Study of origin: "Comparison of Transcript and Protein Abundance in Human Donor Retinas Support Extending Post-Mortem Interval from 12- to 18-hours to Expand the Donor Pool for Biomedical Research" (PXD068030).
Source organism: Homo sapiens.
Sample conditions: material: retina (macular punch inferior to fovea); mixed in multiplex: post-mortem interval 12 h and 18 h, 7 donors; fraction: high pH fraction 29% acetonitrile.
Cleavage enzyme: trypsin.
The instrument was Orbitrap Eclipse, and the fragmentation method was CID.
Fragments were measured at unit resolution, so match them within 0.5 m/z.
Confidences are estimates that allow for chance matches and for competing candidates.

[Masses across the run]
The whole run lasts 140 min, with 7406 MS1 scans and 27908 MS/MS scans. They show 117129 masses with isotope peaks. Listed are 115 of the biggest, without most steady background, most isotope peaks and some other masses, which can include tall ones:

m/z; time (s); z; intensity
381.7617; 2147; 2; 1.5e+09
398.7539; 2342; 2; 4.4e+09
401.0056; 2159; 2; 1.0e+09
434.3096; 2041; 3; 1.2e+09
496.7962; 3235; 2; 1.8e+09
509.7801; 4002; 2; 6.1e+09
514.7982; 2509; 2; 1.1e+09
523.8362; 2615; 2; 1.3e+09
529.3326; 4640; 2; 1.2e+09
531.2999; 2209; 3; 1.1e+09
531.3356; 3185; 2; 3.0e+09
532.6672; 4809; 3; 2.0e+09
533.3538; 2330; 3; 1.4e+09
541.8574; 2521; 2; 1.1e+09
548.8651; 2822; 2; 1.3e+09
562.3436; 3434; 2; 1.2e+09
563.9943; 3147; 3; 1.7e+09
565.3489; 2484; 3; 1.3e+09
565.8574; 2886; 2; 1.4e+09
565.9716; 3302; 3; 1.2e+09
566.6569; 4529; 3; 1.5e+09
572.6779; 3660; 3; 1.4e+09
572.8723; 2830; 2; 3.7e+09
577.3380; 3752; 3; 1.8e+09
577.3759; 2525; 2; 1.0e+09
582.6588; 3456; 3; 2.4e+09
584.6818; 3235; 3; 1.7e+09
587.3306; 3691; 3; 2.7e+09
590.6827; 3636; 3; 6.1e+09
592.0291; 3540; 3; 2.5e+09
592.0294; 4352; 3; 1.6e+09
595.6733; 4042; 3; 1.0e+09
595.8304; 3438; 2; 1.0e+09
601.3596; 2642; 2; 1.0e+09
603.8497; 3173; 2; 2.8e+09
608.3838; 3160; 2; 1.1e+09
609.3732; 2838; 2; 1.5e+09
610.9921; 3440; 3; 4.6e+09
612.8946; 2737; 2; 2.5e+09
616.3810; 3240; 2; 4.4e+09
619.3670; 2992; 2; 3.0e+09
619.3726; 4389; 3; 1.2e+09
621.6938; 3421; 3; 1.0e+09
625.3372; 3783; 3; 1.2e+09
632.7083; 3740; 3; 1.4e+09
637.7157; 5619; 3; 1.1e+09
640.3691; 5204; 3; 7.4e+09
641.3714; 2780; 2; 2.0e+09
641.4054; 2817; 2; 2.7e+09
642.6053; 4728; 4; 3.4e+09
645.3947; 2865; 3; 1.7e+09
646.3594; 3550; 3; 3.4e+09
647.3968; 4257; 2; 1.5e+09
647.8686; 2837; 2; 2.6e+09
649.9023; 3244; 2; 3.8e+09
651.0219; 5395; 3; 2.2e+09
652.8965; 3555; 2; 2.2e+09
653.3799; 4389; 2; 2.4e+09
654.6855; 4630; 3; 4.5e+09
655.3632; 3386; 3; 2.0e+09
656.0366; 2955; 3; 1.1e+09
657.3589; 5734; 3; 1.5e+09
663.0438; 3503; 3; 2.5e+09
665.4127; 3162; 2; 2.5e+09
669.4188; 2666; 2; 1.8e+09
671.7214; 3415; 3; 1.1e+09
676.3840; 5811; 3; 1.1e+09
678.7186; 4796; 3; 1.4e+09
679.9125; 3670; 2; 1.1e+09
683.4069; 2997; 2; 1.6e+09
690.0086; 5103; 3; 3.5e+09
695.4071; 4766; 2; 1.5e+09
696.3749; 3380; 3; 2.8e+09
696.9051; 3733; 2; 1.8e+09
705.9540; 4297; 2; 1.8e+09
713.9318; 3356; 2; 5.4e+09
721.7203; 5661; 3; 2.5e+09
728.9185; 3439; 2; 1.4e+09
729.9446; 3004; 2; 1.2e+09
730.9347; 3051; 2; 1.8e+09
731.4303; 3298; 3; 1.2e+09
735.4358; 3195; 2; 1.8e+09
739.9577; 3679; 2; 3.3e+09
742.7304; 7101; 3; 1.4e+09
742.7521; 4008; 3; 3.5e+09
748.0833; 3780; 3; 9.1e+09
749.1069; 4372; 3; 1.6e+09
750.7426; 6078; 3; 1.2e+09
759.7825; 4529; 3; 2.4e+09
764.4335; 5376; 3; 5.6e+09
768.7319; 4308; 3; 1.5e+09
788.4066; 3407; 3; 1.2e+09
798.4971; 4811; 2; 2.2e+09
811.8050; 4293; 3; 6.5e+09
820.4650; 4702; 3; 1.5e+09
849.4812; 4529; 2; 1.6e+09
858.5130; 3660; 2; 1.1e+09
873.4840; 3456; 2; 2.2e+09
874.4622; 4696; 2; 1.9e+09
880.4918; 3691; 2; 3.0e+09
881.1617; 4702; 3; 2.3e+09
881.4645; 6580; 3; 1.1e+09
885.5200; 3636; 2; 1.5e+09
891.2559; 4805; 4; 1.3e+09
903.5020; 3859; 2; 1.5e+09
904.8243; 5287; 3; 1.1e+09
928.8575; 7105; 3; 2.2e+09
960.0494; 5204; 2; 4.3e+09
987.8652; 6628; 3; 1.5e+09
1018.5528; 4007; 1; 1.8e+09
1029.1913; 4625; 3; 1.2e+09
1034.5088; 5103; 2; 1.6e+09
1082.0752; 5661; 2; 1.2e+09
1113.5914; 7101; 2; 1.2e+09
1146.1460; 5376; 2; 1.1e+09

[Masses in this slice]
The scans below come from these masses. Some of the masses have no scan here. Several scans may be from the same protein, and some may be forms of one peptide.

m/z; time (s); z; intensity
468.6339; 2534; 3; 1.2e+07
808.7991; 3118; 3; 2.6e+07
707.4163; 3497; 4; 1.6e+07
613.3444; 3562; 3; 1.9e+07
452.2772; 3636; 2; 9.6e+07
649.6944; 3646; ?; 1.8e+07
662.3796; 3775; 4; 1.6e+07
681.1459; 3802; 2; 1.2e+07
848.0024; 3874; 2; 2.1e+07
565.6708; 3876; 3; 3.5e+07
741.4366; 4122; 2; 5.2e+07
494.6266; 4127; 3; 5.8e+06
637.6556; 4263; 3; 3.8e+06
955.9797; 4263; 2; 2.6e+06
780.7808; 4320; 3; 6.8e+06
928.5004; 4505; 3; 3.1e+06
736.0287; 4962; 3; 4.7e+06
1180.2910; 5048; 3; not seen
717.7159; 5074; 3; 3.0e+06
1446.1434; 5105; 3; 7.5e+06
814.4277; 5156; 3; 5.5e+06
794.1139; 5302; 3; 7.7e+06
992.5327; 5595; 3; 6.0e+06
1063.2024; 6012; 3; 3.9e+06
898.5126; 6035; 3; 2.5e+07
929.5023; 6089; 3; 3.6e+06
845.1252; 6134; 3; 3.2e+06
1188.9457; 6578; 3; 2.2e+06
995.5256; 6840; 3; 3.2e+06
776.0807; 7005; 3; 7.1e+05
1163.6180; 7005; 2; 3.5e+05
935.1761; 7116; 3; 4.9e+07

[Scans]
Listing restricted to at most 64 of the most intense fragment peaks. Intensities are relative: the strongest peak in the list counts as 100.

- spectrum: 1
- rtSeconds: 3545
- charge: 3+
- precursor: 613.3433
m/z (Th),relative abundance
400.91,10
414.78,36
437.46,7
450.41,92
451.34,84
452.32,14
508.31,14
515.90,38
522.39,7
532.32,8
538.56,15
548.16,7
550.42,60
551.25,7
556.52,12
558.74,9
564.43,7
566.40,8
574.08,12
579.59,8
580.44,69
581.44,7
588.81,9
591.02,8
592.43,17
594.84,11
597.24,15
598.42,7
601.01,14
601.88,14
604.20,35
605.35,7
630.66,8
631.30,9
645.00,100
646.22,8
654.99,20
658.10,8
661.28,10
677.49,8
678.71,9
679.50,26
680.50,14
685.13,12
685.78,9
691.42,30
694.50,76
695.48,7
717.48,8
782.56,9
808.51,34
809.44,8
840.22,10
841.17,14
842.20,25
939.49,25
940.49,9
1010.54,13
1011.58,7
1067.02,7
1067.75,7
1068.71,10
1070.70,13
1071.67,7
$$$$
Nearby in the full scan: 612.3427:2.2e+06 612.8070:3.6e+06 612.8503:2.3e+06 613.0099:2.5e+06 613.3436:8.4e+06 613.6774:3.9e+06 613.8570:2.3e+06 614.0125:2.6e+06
Candidates: {"(+304.21)-ALMAHAMEEVK(+304.21)": "99%"}
From: KH domain-containing, RNA-binding, signal transduction-associated protein 1 (KHDRBS1, Q07666)
Peak assignments: 414.78: b5(2+), 450.41: b6(2+), 451.34: y1, 452.32: y1 13C, 515.90: b7(2+), 532.32: y2-H2O, 550.42: y2, 551.25: y2 13C, 580.44: b8(2+), 592.43: a3, 601.01: y8-H2O(2+), 645.00: b9(2+), 679.50: y3, 680.50: y3 13C, 691.42: b4, 694.50: b10(2+), 808.51: y4, 809.44: y4 13C, 939.49: y5, 940.49: y5 13C, 1010.54: y6, 1011.58: y6 13C

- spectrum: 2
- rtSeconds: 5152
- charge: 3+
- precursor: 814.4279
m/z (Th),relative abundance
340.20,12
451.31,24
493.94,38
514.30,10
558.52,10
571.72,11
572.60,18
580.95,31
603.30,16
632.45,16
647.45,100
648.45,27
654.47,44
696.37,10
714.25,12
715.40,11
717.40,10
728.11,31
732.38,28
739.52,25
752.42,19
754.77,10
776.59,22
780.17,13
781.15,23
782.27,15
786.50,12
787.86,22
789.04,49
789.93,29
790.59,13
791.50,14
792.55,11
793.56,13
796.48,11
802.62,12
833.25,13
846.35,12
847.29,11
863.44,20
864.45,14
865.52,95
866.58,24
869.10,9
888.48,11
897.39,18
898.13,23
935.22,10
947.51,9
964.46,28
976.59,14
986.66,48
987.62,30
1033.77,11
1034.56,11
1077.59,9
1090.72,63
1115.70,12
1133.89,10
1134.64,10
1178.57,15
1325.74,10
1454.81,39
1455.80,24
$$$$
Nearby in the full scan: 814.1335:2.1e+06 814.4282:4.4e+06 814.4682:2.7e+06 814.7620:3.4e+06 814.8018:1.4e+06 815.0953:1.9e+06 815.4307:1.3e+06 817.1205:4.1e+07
Candidates: {"(+304.21)-GYNLLPSITDVTMENNLSR": "90%"}
From: Huntingtin (HTT, P42858)
Peak assignments: 580.95: y10-H2O(2+), 603.30: y5, 632.45: b9(2+), 732.38: y6, 739.52: b11(2+), 752.42: b4, 781.15: b12-H2O(2+), 789.04: y14(2+), 846.35: y7-NH3, 863.44: y7, 864.45: y7 13C, 865.52: b5, 866.58: b5 13C, 964.46: y8, 1090.72: b17(2+), 1178.57: y10

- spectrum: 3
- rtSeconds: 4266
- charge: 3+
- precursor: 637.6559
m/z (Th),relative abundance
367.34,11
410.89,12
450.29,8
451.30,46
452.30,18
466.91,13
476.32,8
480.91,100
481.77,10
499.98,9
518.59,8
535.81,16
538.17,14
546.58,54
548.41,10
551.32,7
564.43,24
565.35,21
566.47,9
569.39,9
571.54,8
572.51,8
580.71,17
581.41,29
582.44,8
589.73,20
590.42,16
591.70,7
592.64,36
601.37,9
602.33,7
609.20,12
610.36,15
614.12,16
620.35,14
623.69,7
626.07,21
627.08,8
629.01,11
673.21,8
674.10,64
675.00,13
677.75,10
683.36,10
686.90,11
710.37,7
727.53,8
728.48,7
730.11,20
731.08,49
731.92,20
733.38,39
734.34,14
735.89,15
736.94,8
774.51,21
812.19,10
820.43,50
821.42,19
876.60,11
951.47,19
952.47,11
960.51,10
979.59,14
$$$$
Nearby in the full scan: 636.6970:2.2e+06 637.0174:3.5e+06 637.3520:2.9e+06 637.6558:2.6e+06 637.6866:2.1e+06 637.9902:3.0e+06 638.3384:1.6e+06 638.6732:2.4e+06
Candidates: {"(+304.21)-GQLGNWMSPADFQR": "99%"}
From: Phosphoenolpyruvate carboxykinase [GTP], mitochondrial (PCK2, Q16822)
Peak assignments: 367.34: y6(2+), 410.89: y7(2+), 450.29: y3, 476.32: y8(2+), 480.91: b6(2+), 546.58: b7(2+), 565.35: y4, 566.47: y4 13C, 569.39: y9(2+), 674.10: b10(2+), 733.38: y6, 734.34: y6 13C, 774.51: b5, 820.43: y7, 821.42: y7 13C, 951.47: y8, 952.47: y8 13C, 960.51: b6

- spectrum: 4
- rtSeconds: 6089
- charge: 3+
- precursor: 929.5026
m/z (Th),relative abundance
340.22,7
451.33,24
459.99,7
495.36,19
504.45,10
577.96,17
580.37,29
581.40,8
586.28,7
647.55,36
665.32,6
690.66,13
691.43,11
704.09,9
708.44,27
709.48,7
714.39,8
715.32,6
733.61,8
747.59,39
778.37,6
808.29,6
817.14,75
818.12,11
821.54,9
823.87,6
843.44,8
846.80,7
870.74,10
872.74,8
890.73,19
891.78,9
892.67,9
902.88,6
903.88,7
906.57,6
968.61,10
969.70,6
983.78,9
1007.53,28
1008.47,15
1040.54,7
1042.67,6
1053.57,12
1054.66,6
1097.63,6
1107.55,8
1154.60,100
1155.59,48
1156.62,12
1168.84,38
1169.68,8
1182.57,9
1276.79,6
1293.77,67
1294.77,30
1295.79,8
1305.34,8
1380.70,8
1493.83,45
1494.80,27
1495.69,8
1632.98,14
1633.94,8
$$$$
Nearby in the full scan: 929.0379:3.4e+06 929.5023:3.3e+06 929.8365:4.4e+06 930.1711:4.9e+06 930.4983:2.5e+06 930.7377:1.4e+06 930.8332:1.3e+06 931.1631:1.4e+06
Candidates: {"(+304.21)-PGGDFGTAFPEIPVEFLQEK(+304.21)": "99%"}
From: Huntingtin (HTT, P42858)
Peak assignments: 451.33: y1, 504.45: b8(2+), 577.96: b9(2+), 580.37: y2, 581.40: y2 13C, 647.55: y8(2+), 690.66: b11(2+), 704.09: y9(2+), 708.44: y3, 709.48: y3 13C, 747.59: b12(2+), 778.37: b5, 817.14: y11(2+), 821.54: y4, 890.73: y12(2+), 968.61: y5, 969.70: y5 13C, 983.78: b16(2+), 1007.53: b8, 1008.47: b8 13C, 1040.54: b17(2+), 1097.63: y6, 1154.60: b9, 1155.59: b9 13C, 1168.84: b19(2+), 1276.79: y8-NH3, 1293.77: y8, 1294.77: y8 13C, 1380.70: b11, 1493.83: b12, 1494.80: b12 13C, 1632.98: y11, 1633.94: y11 13C

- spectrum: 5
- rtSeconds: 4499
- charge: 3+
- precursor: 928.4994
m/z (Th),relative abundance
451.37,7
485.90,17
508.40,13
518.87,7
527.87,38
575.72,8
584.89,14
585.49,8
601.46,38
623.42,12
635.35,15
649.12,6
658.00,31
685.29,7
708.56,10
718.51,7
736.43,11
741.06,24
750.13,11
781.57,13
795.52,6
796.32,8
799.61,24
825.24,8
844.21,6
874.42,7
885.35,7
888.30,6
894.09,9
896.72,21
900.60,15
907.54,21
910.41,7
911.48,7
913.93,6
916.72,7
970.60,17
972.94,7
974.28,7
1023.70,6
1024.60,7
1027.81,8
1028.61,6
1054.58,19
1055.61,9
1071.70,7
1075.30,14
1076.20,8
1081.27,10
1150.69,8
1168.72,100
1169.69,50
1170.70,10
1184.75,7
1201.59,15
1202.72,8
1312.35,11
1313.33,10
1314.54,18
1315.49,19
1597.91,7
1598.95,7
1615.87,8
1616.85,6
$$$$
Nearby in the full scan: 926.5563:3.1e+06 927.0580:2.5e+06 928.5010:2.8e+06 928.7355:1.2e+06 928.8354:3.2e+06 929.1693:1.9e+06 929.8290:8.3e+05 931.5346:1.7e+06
Candidates: {"(+304.21)-NTN(+0.98)GSQFFITTVPTPHLDGK(+304.21)": "85%", "(+304.21)-N(+0.98)TNGSQFFITTVPTPHLDGK(+304.21)": "10%"}
From: Peptidyl-prolyl cis-trans isomerase D (PPID, Q08752)
Peak assignments for the leading candidate: 451.37: y1, 485.90: y6(2+), 508.40: y2, 527.87: b7(2+), 584.89: y8(2+), 601.46: b8(2+), 623.42: y3, 635.35: b3, 658.00: b9(2+), 708.56: b10(2+), 718.51: y4-H2O, 736.43: y4, 799.61: b12-H2O(2+), 907.54: b6 or b14(2+), 970.60: y6, 1024.60: b16(2+), 1054.58: b7, 1055.61: b7 13C, 1071.70: y7, 1075.30: y17(2+), 1081.27: b17(2+), 1150.69: y8-H2O, 1168.72: y8, 1169.69: y8 13C, 1201.59: b8, 1202.72: b8 13C, 1597.91: b12-H2O, 1598.95: b12-H2O 13C, 1615.87: b12, 1616.85: b12 13C

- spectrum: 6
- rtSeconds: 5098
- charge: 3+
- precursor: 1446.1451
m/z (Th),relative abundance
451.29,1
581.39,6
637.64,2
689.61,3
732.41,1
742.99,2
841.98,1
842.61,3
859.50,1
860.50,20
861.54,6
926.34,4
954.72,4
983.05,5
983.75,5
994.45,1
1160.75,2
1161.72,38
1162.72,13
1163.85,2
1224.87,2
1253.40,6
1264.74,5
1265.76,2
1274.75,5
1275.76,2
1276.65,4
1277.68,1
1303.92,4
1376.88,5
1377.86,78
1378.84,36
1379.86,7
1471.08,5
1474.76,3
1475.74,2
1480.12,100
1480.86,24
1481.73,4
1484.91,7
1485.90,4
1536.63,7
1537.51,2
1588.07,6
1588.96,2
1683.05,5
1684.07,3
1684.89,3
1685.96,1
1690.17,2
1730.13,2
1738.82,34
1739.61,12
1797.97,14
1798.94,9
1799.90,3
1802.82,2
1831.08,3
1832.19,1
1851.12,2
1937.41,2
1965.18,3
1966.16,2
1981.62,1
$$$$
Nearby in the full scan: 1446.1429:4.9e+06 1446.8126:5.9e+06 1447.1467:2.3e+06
Candidates: {"(+304.21)-ASPATQPPPLLPPSATGPDATVGGPAPTPLLPPSATASVK(+304.21) at M+1": "90%"}
From: KH domain-containing, RNA-binding, signal transduction-associated protein 1 (KHDRBS1, Q07666)
Peak assignments: 451.29: y1, 581.39: y9(2+), 732.41: b5, 860.50: b6, 861.54: b6 13C, 954.72: y17(2+), 983.05: y18(2+), 1161.72: y9, 1162.72: y9 13C, 1224.87: y23(2+), 1253.40: y24(2+), 1264.74: b10, 1265.76: b10 13C, 1274.75: y10, 1275.76: y10 13C, 1303.92: y25(2+), 1377.86: b11, 1378.84: b11 13C, 1480.12: y29(2+), 1484.91: y12, 1485.90: y12 13C, 1536.63: y30(2+), 1588.07: b31(2+), 1683.05: y14, 1684.07: y14 13C, 1738.82: y34(2+), 1831.08: b16, 1832.19: b16 13C, 1851.12: y16, 1937.41: y38(2+), 1965.18: y18, 1966.16: y18 13C

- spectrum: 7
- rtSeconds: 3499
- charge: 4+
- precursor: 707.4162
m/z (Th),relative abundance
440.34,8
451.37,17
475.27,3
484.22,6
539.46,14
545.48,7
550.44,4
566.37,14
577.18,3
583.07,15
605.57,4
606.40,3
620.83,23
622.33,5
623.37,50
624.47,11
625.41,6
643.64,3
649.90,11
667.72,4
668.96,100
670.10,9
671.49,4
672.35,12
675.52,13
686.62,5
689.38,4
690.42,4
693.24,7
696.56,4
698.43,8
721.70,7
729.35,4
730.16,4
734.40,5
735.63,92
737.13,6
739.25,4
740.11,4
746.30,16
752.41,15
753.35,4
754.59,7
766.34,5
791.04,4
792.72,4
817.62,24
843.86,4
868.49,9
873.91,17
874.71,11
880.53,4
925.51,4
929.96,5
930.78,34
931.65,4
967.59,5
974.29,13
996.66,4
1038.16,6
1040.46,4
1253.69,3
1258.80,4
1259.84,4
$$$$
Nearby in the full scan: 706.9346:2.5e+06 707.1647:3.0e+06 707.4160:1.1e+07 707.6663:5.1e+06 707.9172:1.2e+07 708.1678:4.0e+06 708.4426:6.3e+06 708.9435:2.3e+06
Candidates: {"(+304.21)-QVGN(+0.98)VTK(+304.21)PTVIISQEGDK(+304.21)": "50%", "(+304.21)-Q(+0.98)VGNVTK(+304.21)PTVIISQEGDK(+304.21)": "40%"}
From: Fatty acid-binding protein, brain (FABP7, O15540)
Peak assignments for the leading candidate: 451.37: y1, 566.37: y2, 623.37: y3, 624.47: y3 13C, 668.96: b7(2+), 675.52: y13(3+), 734.40: y4-H2O, 746.30: y11(2+), 752.41: y4, 753.35: y4 13C, 817.62: b10(2+), 873.91: b11(2+), 880.53: y5, 930.78: b12(2+), 967.59: y6, 974.29: b13(2+), 1038.16: b14(2+)

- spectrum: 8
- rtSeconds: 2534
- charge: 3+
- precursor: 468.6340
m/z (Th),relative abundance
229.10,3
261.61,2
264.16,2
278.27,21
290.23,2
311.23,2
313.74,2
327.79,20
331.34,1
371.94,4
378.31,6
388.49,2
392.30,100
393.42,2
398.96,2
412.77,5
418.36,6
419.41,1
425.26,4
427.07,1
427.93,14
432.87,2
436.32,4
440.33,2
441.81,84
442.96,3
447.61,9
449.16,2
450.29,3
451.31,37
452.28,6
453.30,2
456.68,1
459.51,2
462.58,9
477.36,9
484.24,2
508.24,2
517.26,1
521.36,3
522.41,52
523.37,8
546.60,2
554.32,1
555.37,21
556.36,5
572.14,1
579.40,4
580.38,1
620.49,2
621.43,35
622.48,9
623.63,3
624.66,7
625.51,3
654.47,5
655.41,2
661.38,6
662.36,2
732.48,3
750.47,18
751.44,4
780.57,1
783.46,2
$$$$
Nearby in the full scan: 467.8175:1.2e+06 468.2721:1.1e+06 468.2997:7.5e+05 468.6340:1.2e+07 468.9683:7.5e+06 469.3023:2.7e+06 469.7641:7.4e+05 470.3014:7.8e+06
Candidates: {"(+304.21)-LHVEVAK(+304.21)": "99%"}
From: 17S U2 SnRNP complex component HTATSF1 (HTATSF1, O43719)
Peak assignments: 278.27: b2(2+), 327.79: b3(2+), 392.30: b4(2+), 418.36: b1, 419.41: b1 13C, 425.26: y5(2+), 441.81: b5(2+), 451.31: y1, 452.28: y1 13C, 462.58: p-H2O(3+), 477.36: b6(2+), 522.41: y2, 523.37: y2 13C, 555.37: b2, 556.36: b2 13C, 621.43: y3, 622.48: y3 13C, 654.47: b3, 655.41: b3 13C, 732.48: y4-H2O, 750.47: y4, 751.44: y4 13C, 783.46: b4

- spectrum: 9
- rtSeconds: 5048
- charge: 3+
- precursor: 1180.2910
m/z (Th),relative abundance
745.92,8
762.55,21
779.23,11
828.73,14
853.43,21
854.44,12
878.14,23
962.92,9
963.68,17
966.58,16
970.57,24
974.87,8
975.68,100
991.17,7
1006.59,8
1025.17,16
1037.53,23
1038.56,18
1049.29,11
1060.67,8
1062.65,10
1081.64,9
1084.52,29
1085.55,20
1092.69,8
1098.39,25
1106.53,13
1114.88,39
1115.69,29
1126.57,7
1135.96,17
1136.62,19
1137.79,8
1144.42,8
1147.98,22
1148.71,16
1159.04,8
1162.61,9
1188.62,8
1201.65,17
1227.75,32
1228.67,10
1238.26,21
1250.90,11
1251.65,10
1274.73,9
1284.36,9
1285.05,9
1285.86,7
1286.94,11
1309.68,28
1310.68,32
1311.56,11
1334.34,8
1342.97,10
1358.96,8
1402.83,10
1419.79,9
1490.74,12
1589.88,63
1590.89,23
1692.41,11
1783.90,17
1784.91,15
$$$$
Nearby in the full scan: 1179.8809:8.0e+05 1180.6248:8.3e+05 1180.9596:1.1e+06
Candidates: {"(+304.21)-MGQLGLGNQTDAVPSPAQIMYN(+0.98)GQPITK(+304.21)": "55%"}
From: Protein RCC2 (RCC2, Q9P258), if the peptide is right
Peak assignments: 762.55: y4, 975.68: y15(2+), 1025.17: y16(2+), 1060.67: y17(2+), 1062.65: y7, 1148.71: b20-H2O(2+), 1419.79: b11, 1490.74: b12, 1589.88: b13, 1590.89: b13 13C

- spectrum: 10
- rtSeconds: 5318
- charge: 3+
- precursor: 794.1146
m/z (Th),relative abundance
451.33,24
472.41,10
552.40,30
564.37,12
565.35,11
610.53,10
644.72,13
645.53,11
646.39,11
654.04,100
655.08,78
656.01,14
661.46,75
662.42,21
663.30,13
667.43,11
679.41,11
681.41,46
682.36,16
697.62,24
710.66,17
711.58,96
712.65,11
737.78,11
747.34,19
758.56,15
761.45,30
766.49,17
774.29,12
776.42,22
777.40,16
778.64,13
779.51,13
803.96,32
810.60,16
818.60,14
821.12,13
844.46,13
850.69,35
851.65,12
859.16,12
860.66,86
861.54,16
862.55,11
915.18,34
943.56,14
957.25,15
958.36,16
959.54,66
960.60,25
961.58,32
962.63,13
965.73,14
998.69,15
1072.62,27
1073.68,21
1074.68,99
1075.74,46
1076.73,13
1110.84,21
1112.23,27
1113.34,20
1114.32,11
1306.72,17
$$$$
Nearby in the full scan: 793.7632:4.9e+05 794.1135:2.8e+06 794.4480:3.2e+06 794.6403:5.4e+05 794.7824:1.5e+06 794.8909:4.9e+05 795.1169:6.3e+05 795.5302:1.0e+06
Candidates: {"(+304.21)-DLLDTVLPHLYN(+0.98)ETK(+304.21)": "98%"}
From: Cullin-associated NEDD8-dissociated protein 1 (CAND1, Q86VP6)
Peak assignments: 451.33: y1, 552.40: y2, 654.04: y8(2+), 681.41: y3, 682.36: y3 13C, 710.66: y9(2+), 711.58: b10(2+), 761.45: b4, 810.60: y11(2+), 844.46: b5-H2O, 850.69: b12(2+), 915.18: b13(2+), 943.56: b6-H2O, 959.54: y5, 960.60: y5 13C, 961.58: b6, 962.63: b6 13C, 965.73: b14(2+), 1072.62: y6, 1073.68: y6 13C, 1074.68: b7, 1075.74: b7 13C, 1306.72: y8

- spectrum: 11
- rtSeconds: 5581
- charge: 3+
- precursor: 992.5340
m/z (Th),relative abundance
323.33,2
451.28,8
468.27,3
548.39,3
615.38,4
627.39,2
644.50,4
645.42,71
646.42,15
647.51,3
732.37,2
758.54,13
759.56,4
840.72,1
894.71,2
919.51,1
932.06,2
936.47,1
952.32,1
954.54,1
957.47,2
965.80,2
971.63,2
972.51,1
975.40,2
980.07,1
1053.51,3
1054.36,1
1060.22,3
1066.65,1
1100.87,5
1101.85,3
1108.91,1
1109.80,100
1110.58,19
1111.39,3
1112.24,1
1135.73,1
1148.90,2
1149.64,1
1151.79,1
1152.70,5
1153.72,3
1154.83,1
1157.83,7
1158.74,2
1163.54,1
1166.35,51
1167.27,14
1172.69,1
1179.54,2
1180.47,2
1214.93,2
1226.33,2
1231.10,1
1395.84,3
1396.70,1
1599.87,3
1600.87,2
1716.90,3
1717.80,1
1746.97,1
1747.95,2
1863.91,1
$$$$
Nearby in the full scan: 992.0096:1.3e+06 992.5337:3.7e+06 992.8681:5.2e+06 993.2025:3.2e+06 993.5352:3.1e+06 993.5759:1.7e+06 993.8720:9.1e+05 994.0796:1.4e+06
Candidates: {"(+304.21)-YFPAGNVVNEGFFEENVLPPK(+304.21)": "99%"}
From: Golgi-associated plant pathogenesis-related protein 1 (GLIPR2, Q9H4G4)
Peak assignments: 323.33: y3(2+), 451.28: y1, 468.27: b1, 548.39: y2, 615.38: b2, 645.42: y3, 646.42: y3 13C, 758.54: y4, 759.56: y4 13C, 1053.51: b7, 1054.36: b7 13C, 1109.80: b17(2+), 1152.70: b8, 1153.72: b8 13C, 1166.35: b18(2+), 1395.84: b10, 1396.70: b10 13C, 1599.87: b12, 1600.87: b12 13C

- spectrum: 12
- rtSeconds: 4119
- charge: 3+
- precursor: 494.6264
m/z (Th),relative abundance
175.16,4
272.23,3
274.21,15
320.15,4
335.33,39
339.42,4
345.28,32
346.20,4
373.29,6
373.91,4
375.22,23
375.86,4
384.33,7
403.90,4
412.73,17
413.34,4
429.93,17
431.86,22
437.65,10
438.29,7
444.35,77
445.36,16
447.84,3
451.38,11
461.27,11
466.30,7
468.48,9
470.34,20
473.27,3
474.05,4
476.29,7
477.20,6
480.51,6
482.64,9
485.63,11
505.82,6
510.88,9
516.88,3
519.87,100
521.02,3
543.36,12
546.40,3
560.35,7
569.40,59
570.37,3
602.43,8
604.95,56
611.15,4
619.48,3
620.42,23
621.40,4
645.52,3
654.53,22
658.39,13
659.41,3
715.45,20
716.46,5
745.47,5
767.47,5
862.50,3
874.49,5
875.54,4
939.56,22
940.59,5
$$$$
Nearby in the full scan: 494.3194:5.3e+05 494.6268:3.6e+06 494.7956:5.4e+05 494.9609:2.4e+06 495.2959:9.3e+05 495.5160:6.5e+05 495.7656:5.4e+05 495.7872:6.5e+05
Candidates: {"(+304.21)-TLTFGDVVAVR": "99%"}
From: Fatty acid-binding protein, brain (FABP7, O15540)
Peak assignments: 175.16: y1, 272.23: y5(2+), 274.21: y2, 345.28: y3, 412.73: b5(2+), 431.86: y8(2+), 444.35: y4, 445.36: y4 13C, 461.27: b6-H2O(2+), 470.34: b6(2+), 482.64: y9(2+), 510.88: b7-H2O(2+), 519.87: b7(2+), 543.36: y5, 569.40: b8(2+), 602.43: b3-H2O, 604.95: b9(2+), 620.42: b3, 621.40: b3 13C, 654.53: b10(2+), 658.39: y6, 659.41: y6 13C, 715.45: y7, 716.46: y7 13C, 767.47: b4, 862.50: y8, 939.56: b6, 940.59: b6 13C

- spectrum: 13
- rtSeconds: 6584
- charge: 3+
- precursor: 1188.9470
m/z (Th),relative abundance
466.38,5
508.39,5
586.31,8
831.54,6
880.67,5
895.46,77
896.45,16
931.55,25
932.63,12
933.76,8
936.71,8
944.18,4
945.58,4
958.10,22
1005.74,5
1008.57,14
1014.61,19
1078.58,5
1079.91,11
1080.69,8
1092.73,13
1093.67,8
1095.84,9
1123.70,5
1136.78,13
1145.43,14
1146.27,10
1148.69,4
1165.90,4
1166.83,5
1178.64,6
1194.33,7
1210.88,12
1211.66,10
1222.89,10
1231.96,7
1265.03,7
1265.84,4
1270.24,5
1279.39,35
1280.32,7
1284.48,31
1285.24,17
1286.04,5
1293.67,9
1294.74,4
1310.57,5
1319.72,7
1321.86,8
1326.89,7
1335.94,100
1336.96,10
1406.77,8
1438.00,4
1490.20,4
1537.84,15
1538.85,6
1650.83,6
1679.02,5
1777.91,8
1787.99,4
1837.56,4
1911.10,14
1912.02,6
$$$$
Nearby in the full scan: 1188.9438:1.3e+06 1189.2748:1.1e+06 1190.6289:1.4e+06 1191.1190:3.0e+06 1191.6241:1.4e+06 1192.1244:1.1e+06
Candidates: {"(+304.21)-LSNVINSATDTEEVHIMLDGLLPPDTYFR": "99%"}
From: Calcium-independent phospholipase A2-gamma (PNPLA8, Q9NP80)
Peak assignments: 586.31: y4, 831.54: b5, 880.67: b14-H2O(2+), 895.46: y7, 896.45: y7 13C, 945.58: b6, 958.10: b15(2+), 1005.74: b16-H2O(2+), 1008.57: y8, 1014.61: b16(2+) or b7-H2O, 1079.91: b17(2+), 1123.70: y19(2+), 1136.78: b18(2+), 1178.64: y10, 1194.33: b19(2+), 1222.89: b20(2+), 1270.24: b21-H2O(2+), 1279.39: b21(2+), 1293.67: y11, 1294.74: y11 13C, 1310.57: y23(2+), 1319.72: b10, 1326.89: b22-H2O(2+), 1335.94: b22(2+), 1406.77: y12, 1490.20: b25(2+), 1537.84: y13, 1538.85: y13 13C, 1650.83: y14, 1777.91: b14, 1787.99: y15

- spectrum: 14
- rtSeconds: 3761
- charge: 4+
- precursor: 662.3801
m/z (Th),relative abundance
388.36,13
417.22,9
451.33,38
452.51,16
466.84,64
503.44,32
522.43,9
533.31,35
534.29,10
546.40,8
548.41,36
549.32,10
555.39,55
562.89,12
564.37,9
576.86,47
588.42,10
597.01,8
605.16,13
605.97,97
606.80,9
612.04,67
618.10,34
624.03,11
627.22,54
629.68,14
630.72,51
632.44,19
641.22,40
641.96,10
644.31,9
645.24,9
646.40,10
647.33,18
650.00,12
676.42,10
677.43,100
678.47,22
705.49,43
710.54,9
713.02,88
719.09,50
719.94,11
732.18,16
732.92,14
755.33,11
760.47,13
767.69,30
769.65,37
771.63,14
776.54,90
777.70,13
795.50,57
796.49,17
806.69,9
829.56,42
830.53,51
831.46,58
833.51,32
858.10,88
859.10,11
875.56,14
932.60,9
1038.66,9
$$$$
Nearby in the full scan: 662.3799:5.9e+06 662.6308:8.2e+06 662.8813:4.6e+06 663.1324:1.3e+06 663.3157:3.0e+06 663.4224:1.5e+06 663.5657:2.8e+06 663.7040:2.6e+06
Candidates: {"(+304.21)-IDVYHYDVDIK(+304.21)PEK(+304.21)": "99%"}
From: Protein argonaute-4 (AGO4, Q9HCK5)
Peak assignments: 451.33: y1, 452.51: y1 13C, 466.84: b5(2+), 533.31: b2, 534.29: b2 13C, 548.41: b6(2+), 597.01: b7-H2O(2+), 605.97: b7(2+), 632.44: b3, 677.43: y3, 678.47: y3 13C, 713.02: b9(2+), 719.09: y7(2+), 769.65: b10(2+), 776.54: y8(2+), 795.50: b4, 796.49: b4 13C, 858.10: y9(2+), 932.60: b5

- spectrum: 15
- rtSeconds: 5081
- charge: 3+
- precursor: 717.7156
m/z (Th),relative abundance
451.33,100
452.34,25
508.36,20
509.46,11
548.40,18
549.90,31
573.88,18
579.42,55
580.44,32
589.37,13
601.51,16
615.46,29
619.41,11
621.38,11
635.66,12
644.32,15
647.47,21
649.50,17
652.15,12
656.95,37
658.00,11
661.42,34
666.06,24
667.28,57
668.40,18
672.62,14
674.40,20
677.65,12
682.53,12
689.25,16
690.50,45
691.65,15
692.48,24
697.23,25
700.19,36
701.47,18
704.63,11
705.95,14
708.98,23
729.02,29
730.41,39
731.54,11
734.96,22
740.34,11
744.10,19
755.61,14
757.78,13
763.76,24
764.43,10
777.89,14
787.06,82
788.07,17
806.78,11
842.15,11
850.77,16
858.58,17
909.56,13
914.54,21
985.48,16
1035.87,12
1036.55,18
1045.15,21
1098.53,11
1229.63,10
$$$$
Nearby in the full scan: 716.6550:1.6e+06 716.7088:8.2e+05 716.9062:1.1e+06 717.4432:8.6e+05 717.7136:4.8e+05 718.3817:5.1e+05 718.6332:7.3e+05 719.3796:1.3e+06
Candidates: {"(+304.21)-FMATN(+0.98)DLMTELQK(+304.21)": "95%"}
From: Cullin-associated NEDD8-dissociated protein 1 (CAND1, Q86VP6)
Peak assignments: 451.33: y1, 549.90: b7(2+), 579.42: y2, 615.46: b8(2+), 656.95: b9-H2O(2+), 666.06: b9(2+), 692.48: y3, 730.41: b10(2+), 755.61: b4, 787.06: b11(2+), 850.77: y12(2+) or b12(2+), 985.48: b6, 1098.53: b7, 1229.63: b8

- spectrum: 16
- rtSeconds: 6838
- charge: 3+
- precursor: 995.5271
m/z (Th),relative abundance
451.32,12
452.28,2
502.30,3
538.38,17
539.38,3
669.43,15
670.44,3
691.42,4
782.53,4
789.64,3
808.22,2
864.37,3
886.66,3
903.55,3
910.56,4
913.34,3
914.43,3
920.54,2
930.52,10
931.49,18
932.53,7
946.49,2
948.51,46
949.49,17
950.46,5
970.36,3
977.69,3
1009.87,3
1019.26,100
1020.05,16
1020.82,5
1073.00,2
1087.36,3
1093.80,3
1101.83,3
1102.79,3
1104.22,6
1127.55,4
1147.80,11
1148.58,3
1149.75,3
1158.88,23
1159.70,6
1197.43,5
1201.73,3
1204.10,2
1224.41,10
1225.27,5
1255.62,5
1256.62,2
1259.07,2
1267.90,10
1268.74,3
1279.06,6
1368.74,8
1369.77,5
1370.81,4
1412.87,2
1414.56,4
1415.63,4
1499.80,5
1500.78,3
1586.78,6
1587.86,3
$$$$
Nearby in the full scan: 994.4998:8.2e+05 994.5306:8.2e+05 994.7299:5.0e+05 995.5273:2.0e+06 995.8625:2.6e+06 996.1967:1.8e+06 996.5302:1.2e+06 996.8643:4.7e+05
Candidates: {"NTNVYVSGLPPDITVDEFIQLMSK(+304.21)": "99%"}
From: 17S U2 SnRNP complex component HTATSF1 (HTATSF1, O43719)
Peak assignments: 451.32: y1, 452.28: y1 13C, 538.38: y2, 539.38: y2 13C, 669.43: y3, 670.44: y3 13C, 691.42: b6, 782.53: y4, 910.56: y5, 930.52: b9-H2O, 931.49: b9-NH3, 932.53: b9-NH3 13C, 948.51: b9, 949.49: b9 13C, 1019.26: y15(2+), 1104.22: y17(2+), 1147.80: y18(2+), 1158.88: b21(2+), 1197.43: y19(2+), 1224.41: b22(2+), 1267.90: b23(2+)

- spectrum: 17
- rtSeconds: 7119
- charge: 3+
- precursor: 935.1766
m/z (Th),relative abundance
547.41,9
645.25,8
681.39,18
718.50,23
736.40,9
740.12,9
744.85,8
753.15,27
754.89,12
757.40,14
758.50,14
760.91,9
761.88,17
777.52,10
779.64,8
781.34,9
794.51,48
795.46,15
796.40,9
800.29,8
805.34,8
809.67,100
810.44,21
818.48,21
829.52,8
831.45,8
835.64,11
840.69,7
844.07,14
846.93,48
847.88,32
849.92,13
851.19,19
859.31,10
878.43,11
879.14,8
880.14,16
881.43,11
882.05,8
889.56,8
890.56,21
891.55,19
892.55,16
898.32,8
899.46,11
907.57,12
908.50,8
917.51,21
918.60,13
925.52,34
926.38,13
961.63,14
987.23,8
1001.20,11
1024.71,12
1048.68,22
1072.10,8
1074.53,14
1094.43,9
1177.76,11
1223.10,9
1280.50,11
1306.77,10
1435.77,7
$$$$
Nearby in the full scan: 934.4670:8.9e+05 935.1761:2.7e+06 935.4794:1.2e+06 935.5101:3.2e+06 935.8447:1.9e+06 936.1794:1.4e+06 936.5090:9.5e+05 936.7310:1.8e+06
Candidates: {"(+304.21)-FVDVLGLEEESLGSVPAPAC(+57.02)ALLL": "90%"}
From: Ubiquitin carboxyl-terminal hydrolase isozyme L1 (UCHL1, P09936)
Peak assignments: 757.40: y7, 809.67: b12-H2O(2+), 818.48: b12(2+), 846.93: b13(2+), 878.43: b5, 890.56: b14(2+), 907.57: y9-H2O or a6, 917.51: b6-H2O, 918.60: b6-H2O 13C, 925.52: y9, 926.38: y9 13C, 1024.71: y10, 1048.68: b7, 1177.76: b8, 1280.50: b22(2+), 1306.77: b9, 1435.77: b10

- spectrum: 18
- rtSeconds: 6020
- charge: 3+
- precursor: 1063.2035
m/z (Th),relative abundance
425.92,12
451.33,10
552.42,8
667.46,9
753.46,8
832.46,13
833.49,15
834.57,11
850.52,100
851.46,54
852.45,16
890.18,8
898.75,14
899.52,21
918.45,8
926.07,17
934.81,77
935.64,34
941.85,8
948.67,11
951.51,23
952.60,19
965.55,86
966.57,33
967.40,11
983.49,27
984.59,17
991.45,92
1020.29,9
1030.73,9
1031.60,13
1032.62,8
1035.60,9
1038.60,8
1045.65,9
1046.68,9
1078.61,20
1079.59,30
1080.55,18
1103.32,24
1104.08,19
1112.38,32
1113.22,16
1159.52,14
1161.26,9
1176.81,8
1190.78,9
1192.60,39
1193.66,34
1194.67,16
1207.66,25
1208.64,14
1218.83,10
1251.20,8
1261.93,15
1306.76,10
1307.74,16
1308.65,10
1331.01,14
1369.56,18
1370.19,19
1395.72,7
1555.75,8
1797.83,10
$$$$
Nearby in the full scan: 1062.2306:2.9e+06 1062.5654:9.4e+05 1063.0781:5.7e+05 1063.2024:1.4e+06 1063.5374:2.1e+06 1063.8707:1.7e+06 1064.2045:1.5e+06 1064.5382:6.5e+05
Candidates: {"(+304.21)-MSNWQGAIDSC(+57.02)LEALELDPSNTK(+304.21)": "99%"}
From: Peptidyl-prolyl cis-trans isomerase D (PPID, Q08752)
Peak assignments: 425.92: y5(2+), 451.33: y1, 552.42: y2, 753.46: y4, 832.46: y5-H2O, 833.49: y5-NH3, 850.52: y5, 851.46: y5 13C, 890.18: b13-H2O(2+), 934.81: b14(2+), 951.51: b5, 965.55: y6, 966.57: y6 13C, 991.45: b15(2+) or b6-NH3, 1078.61: y7, 1079.59: b7, 1080.55: b7 13C, 1112.38: b17(2+), 1192.60: b8, 1193.66: b8 13C, 1207.66: y8, 1208.64: y8 13C, 1261.93: b20(2+), 1307.74: b9, 1308.65: b9 13C, 1369.56: b22(2+)

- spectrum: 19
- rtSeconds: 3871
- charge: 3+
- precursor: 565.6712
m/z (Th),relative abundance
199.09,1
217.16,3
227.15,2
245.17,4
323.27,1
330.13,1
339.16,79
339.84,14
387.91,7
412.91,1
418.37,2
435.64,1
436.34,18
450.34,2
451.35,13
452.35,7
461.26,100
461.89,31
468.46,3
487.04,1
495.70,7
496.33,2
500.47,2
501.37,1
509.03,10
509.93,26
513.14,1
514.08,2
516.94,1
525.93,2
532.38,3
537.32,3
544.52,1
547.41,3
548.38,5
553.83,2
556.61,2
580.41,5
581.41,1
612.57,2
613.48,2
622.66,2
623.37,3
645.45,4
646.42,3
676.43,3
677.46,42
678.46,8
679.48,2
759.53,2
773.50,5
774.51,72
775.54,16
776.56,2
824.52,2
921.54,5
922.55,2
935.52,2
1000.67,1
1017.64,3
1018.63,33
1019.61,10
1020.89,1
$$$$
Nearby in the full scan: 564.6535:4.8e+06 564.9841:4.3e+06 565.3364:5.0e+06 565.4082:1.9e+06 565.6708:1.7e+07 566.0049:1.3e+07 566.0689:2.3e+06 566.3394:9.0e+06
Candidates: {"(+304.21)-VQLEPFPEK(+304.21)": "99%"}
From: Deoxyguanosine kinase, mitochondrial (DGUOK, Q16854)
Peak assignments: 339.16: y3(2+), 387.91: b4(2+), 436.34: b5(2+), 451.35: y1, 461.26: y5(2+), 509.93: b6(2+), 525.93: y6(2+), 532.38: b2, 580.41: y2, 581.41: y2 13C, 645.45: b3, 677.46: y3, 678.46: y3 13C, 774.51: b4, 775.54: b4 13C, 824.52: y4, 921.54: y5, 922.55: y5 13C, 1018.63: b6, 1019.61: b6 13C

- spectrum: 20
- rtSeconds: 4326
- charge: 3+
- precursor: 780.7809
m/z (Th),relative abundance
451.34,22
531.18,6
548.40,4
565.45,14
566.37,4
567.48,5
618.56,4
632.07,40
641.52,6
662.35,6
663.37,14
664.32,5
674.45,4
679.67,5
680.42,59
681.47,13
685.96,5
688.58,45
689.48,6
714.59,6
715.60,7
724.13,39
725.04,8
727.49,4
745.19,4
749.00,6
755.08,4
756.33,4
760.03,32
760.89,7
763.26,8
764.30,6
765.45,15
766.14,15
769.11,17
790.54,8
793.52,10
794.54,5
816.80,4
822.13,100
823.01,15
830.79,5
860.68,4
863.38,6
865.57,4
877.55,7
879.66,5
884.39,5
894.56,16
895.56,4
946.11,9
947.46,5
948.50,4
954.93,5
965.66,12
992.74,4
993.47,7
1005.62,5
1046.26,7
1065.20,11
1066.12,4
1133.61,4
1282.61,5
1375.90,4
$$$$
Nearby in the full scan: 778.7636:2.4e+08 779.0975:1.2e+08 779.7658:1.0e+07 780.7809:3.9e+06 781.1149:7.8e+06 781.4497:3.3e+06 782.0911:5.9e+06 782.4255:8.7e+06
Candidates: {"(+304.21)-LLSTASQQEIATLDNK(+304.21)": "99%"}
From: SWI/SNF-related matrix-associated actin-dependent regulator of chromatin subfamily D member 1 (SMARCD1, Q96GM5)
Peak assignments: 451.34: y1, 548.40: y2-NH3, 565.45: y2, 566.37: y2 13C, 567.48: b8(2+), 618.56: b3, 632.07: b9(2+), 663.37: y3-NH3, 664.32: y3-NH3 13C, 680.42: y3, 681.47: y3 13C, 688.58: b10(2+), 724.13: b11(2+), 765.45: b12-H2O(2+), 790.54: b5, 793.52: y4, 794.54: y4 13C, 822.13: b13-H2O(2+), 894.56: y5, 895.56: y5 13C, 965.66: y6, 1005.62: b7, 1133.61: b8, 1375.90: b10

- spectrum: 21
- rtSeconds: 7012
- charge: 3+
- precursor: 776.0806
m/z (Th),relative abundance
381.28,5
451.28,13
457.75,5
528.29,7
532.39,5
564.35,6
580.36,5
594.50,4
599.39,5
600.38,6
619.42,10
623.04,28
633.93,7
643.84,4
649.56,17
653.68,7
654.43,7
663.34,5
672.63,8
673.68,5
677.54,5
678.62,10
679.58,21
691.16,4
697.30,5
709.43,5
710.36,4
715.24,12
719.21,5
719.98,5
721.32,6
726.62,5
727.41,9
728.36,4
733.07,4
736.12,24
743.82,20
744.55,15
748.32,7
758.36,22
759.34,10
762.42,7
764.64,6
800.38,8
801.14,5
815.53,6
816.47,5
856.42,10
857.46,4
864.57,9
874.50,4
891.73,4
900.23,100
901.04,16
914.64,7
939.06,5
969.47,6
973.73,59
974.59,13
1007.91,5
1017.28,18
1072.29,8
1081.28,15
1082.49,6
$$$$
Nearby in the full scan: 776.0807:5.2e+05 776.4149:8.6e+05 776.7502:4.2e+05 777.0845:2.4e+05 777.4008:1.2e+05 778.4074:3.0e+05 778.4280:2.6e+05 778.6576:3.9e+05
Candidates: {"(+304.21)-NLSPVVSNELLEQAFSQF": "90%"}
From: Paraspeckle component 1 (PSPC1, Q8WXF1)
Peak assignments: 381.28: y3, 528.29: y4, 532.39: b2, 599.39: y5, 619.42: b3, 623.04: b9(2+), 679.58: b10(2+), 727.41: y6, 728.36: y6 13C, 736.12: b11(2+), 800.38: b12(2+), 815.53: b5, 856.42: y7, 857.46: y7 13C, 864.57: b13(2+), 900.23: b14(2+), 914.64: b6, 969.47: y8, 973.73: b15(2+), 1017.28: b16(2+), 1081.28: b17(2+)

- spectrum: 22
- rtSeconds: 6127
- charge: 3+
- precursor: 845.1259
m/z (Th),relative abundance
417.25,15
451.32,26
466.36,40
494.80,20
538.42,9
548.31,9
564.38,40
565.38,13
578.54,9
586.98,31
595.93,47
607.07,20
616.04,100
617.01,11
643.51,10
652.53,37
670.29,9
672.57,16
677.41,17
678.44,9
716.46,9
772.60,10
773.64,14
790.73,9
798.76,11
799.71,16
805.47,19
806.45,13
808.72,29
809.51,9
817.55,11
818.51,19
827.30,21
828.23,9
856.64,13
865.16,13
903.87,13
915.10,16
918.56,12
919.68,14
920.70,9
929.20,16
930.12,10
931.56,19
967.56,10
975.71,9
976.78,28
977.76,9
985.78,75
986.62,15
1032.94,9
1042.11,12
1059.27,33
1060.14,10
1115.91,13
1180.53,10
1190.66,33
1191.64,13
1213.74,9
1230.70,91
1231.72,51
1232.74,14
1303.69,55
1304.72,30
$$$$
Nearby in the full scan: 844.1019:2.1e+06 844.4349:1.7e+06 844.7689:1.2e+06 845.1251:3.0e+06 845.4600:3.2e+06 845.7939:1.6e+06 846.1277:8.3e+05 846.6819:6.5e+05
Candidates: {"(+304.21)-NLGDNLGSDLPNTLQIFLER": "99%"}
From: Cullin-associated NEDD8-dissociated protein 1 (CAND1, Q86VP6)
Peak assignments: 417.25: y3, 466.36: b6(2+), 564.38: y4, 565.38: y4 13C, 595.93: b9(2+), 616.04: y10(2+), 643.51: b10-H2O(2+), 652.53: b10(2+), 672.57: y11(2+), 677.41: y5, 678.44: y5 13C, 773.64: y13(2+), 805.47: y6, 806.45: y6 13C, 808.72: b13(2+), 818.51: b5, 865.16: b14(2+), 918.56: y7, 929.20: b15(2+), 931.56: b6, 985.78: b16(2+), 1059.27: b17(2+), 1115.91: b18(2+), 1190.66: b9, 1191.64: b9 13C, 1230.70: y10, 1231.72: y10 13C, 1303.69: b10, 1304.72: b10 13C

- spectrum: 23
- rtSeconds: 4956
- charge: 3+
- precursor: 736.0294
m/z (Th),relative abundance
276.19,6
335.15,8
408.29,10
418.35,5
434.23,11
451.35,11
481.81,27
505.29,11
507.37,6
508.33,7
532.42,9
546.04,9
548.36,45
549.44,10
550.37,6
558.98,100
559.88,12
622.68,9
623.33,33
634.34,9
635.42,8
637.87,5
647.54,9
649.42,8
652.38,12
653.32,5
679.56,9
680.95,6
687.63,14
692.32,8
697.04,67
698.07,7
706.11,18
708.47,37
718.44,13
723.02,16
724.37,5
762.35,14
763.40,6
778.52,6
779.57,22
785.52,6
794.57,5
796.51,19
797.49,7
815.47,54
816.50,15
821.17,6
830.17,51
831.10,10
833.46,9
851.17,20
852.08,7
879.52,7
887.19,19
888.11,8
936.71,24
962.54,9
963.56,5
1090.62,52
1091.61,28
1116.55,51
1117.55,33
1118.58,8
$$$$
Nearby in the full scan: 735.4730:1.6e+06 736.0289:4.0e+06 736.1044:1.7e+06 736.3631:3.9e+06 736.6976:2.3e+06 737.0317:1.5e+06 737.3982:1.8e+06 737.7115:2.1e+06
Candidates: {"(+304.21)-AEFYFQPWAQEAVC(+57.02)R": "99%"}
From: SWI/SNF-related matrix-associated actin-dependent regulator of chromatin subfamily D member 1 (SMARCD1, Q96GM5)
Peak assignments: 335.15: y2, 408.29: y7-H2O(2+) or b4(2+), 434.23: y3, 505.29: y4 or b2, 558.98: y9(2+), 622.68: y10(2+), 634.34: y5, 652.38: b3, 653.32: b3 13C, 687.63: b8(2+) or y11-H2O(2+), 723.02: b9(2+), 762.35: y6, 763.40: y6 13C, 815.47: b4, 816.50: b4 13C, 833.46: y7, 887.19: b12(2+), 936.71: b13(2+), 962.54: b5, 963.56: b5 13C, 1090.62: b6, 1091.61: b6 13C, 1116.55: y9, 1117.55: y9 13C

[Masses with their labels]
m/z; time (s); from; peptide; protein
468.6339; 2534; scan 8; (+304.21)-LHVEVAK(+304.21); HTATSF1
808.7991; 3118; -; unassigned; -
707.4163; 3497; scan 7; (+304.21)-QVGN(+0.98)VTK(+304.21)PTVIISQEGDK(+304.21) (site uncertain); FABP7
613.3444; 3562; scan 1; (+304.21)-ALMAHAMEEVK(+304.21); KHDRBS1
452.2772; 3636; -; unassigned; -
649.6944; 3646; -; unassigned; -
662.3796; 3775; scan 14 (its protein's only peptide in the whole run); (+304.21)-IDVYHYDVDIK(+304.21)PEK(+304.21); AGO4 (rests on one peptide)
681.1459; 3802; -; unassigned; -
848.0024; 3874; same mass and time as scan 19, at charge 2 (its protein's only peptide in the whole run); (+304.21)-VQLEPFPEK(+304.21); DGUOK (rests on one peptide)
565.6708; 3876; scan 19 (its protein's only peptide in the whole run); (+304.21)-VQLEPFPEK(+304.21); DGUOK (rests on one peptide)
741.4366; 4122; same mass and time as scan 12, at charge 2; (+304.21)-TLTFGDVVAVR; FABP7
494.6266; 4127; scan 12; (+304.21)-TLTFGDVVAVR; FABP7
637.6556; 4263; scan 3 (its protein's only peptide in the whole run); (+304.21)-GQLGNWMSPADFQR; PCK2 (rests on one peptide)
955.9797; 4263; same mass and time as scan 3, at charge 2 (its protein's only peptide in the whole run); (+304.21)-GQLGNWMSPADFQR; PCK2 (rests on one peptide)
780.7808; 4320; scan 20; (+304.21)-LLSTASQQEIATLDNK(+304.21); SMARCD1
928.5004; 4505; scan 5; (+304.21)-NTN(+0.98)GSQFFITTVPTPHLDGK(+304.21) (site uncertain); PPID
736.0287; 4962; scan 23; (+304.21)-AEFYFQPWAQEAVC(+57.02)R; SMARCD1
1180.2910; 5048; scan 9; (+304.21)-MGQLGLGNQTDAVPSPAQIMYN(+0.98)GQPITK(+304.21) (uncertain); RCC2, if the peptide is right
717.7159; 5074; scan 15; (+304.21)-FMATN(+0.98)DLMTELQK(+304.21); CAND1
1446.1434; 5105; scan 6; (+304.21)-ASPATQPPPLLPPSATGPDATVGGPAPTPLLPPSATASVK(+304.21) at M+1; KHDRBS1
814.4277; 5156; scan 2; (+304.21)-GYNLLPSITDVTMENNLSR; HTT
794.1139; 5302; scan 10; (+304.21)-DLLDTVLPHLYN(+0.98)ETK(+304.21); CAND1
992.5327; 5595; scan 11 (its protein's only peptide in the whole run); (+304.21)-YFPAGNVVNEGFFEENVLPPK(+304.21); GLIPR2 (rests on one peptide)
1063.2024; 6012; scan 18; (+304.21)-MSNWQGAIDSC(+57.02)LEALELDPSNTK(+304.21); PPID
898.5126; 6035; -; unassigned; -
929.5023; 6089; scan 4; (+304.21)-PGGDFGTAFPEIPVEFLQEK(+304.21); HTT
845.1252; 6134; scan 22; (+304.21)-NLGDNLGSDLPNTLQIFLER; CAND1
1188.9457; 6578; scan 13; (+304.21)-LSNVINSATDTEEVHIMLDGLLPPDTYFR; PNPLA8
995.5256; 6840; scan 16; NTNVYVSGLPPDITVDEFIQLMSK(+304.21); HTATSF1
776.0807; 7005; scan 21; (+304.21)-NLSPVVSNELLEQAFSQF; PSPC1
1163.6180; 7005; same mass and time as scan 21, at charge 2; (+304.21)-NLSPVVSNELLEQAFSQF; PSPC1
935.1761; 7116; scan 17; (+304.21)-FVDVLGLEEESLGSVPAPAC(+57.02)ALLL; UCHL1

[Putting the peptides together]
- Scans 1 and 6: 2 peptides of KH domain-containing, RNA-binding, signal transduction-associated protein 1 (KHDRBS1, Q07666). These scans cover residues 57-96 and 242-252 of its 443 residues.
- Scans 2 and 4: 2 peptides of Huntingtin (HTT, P42858). These scans cover residues 986-1004 and 2424-2443 of its 3142 residues.
- Scans 5 and 18: 2 peptides of Peptidyl-prolyl cis-trans isomerase D (PPID, Q08752). These scans cover residues 126-145 and 286-308 of its 370 residues.
- Scans 7 and 12: 2 peptides of Fatty acid-binding protein, brain (FABP7, O15540). These scans cover residues 32-49 and 117-127 of its 132 residues.
- Scans 8 and 16: 2 peptides of 17S U2 SnRNP complex component HTATSF1 (HTATSF1, O43719). These scans cover residues 132-155 and 211-217 of its 755 residues.
- Scans 10, 15 and 22: 3 peptides of Cullin-associated NEDD8-dissociated protein 1 (CAND1, Q86VP6). These scans cover residues 24-36, 599-618 and 1043-1057 of its 1230 residues.
- Scans 20 and 23: 2 peptides of SWI/SNF-related matrix-associated actin-dependent regulator of chromatin subfamily D member 1 (SMARCD1, Q96GM5). These scans cover residues 408-423 and 479-493 of its 515 residues.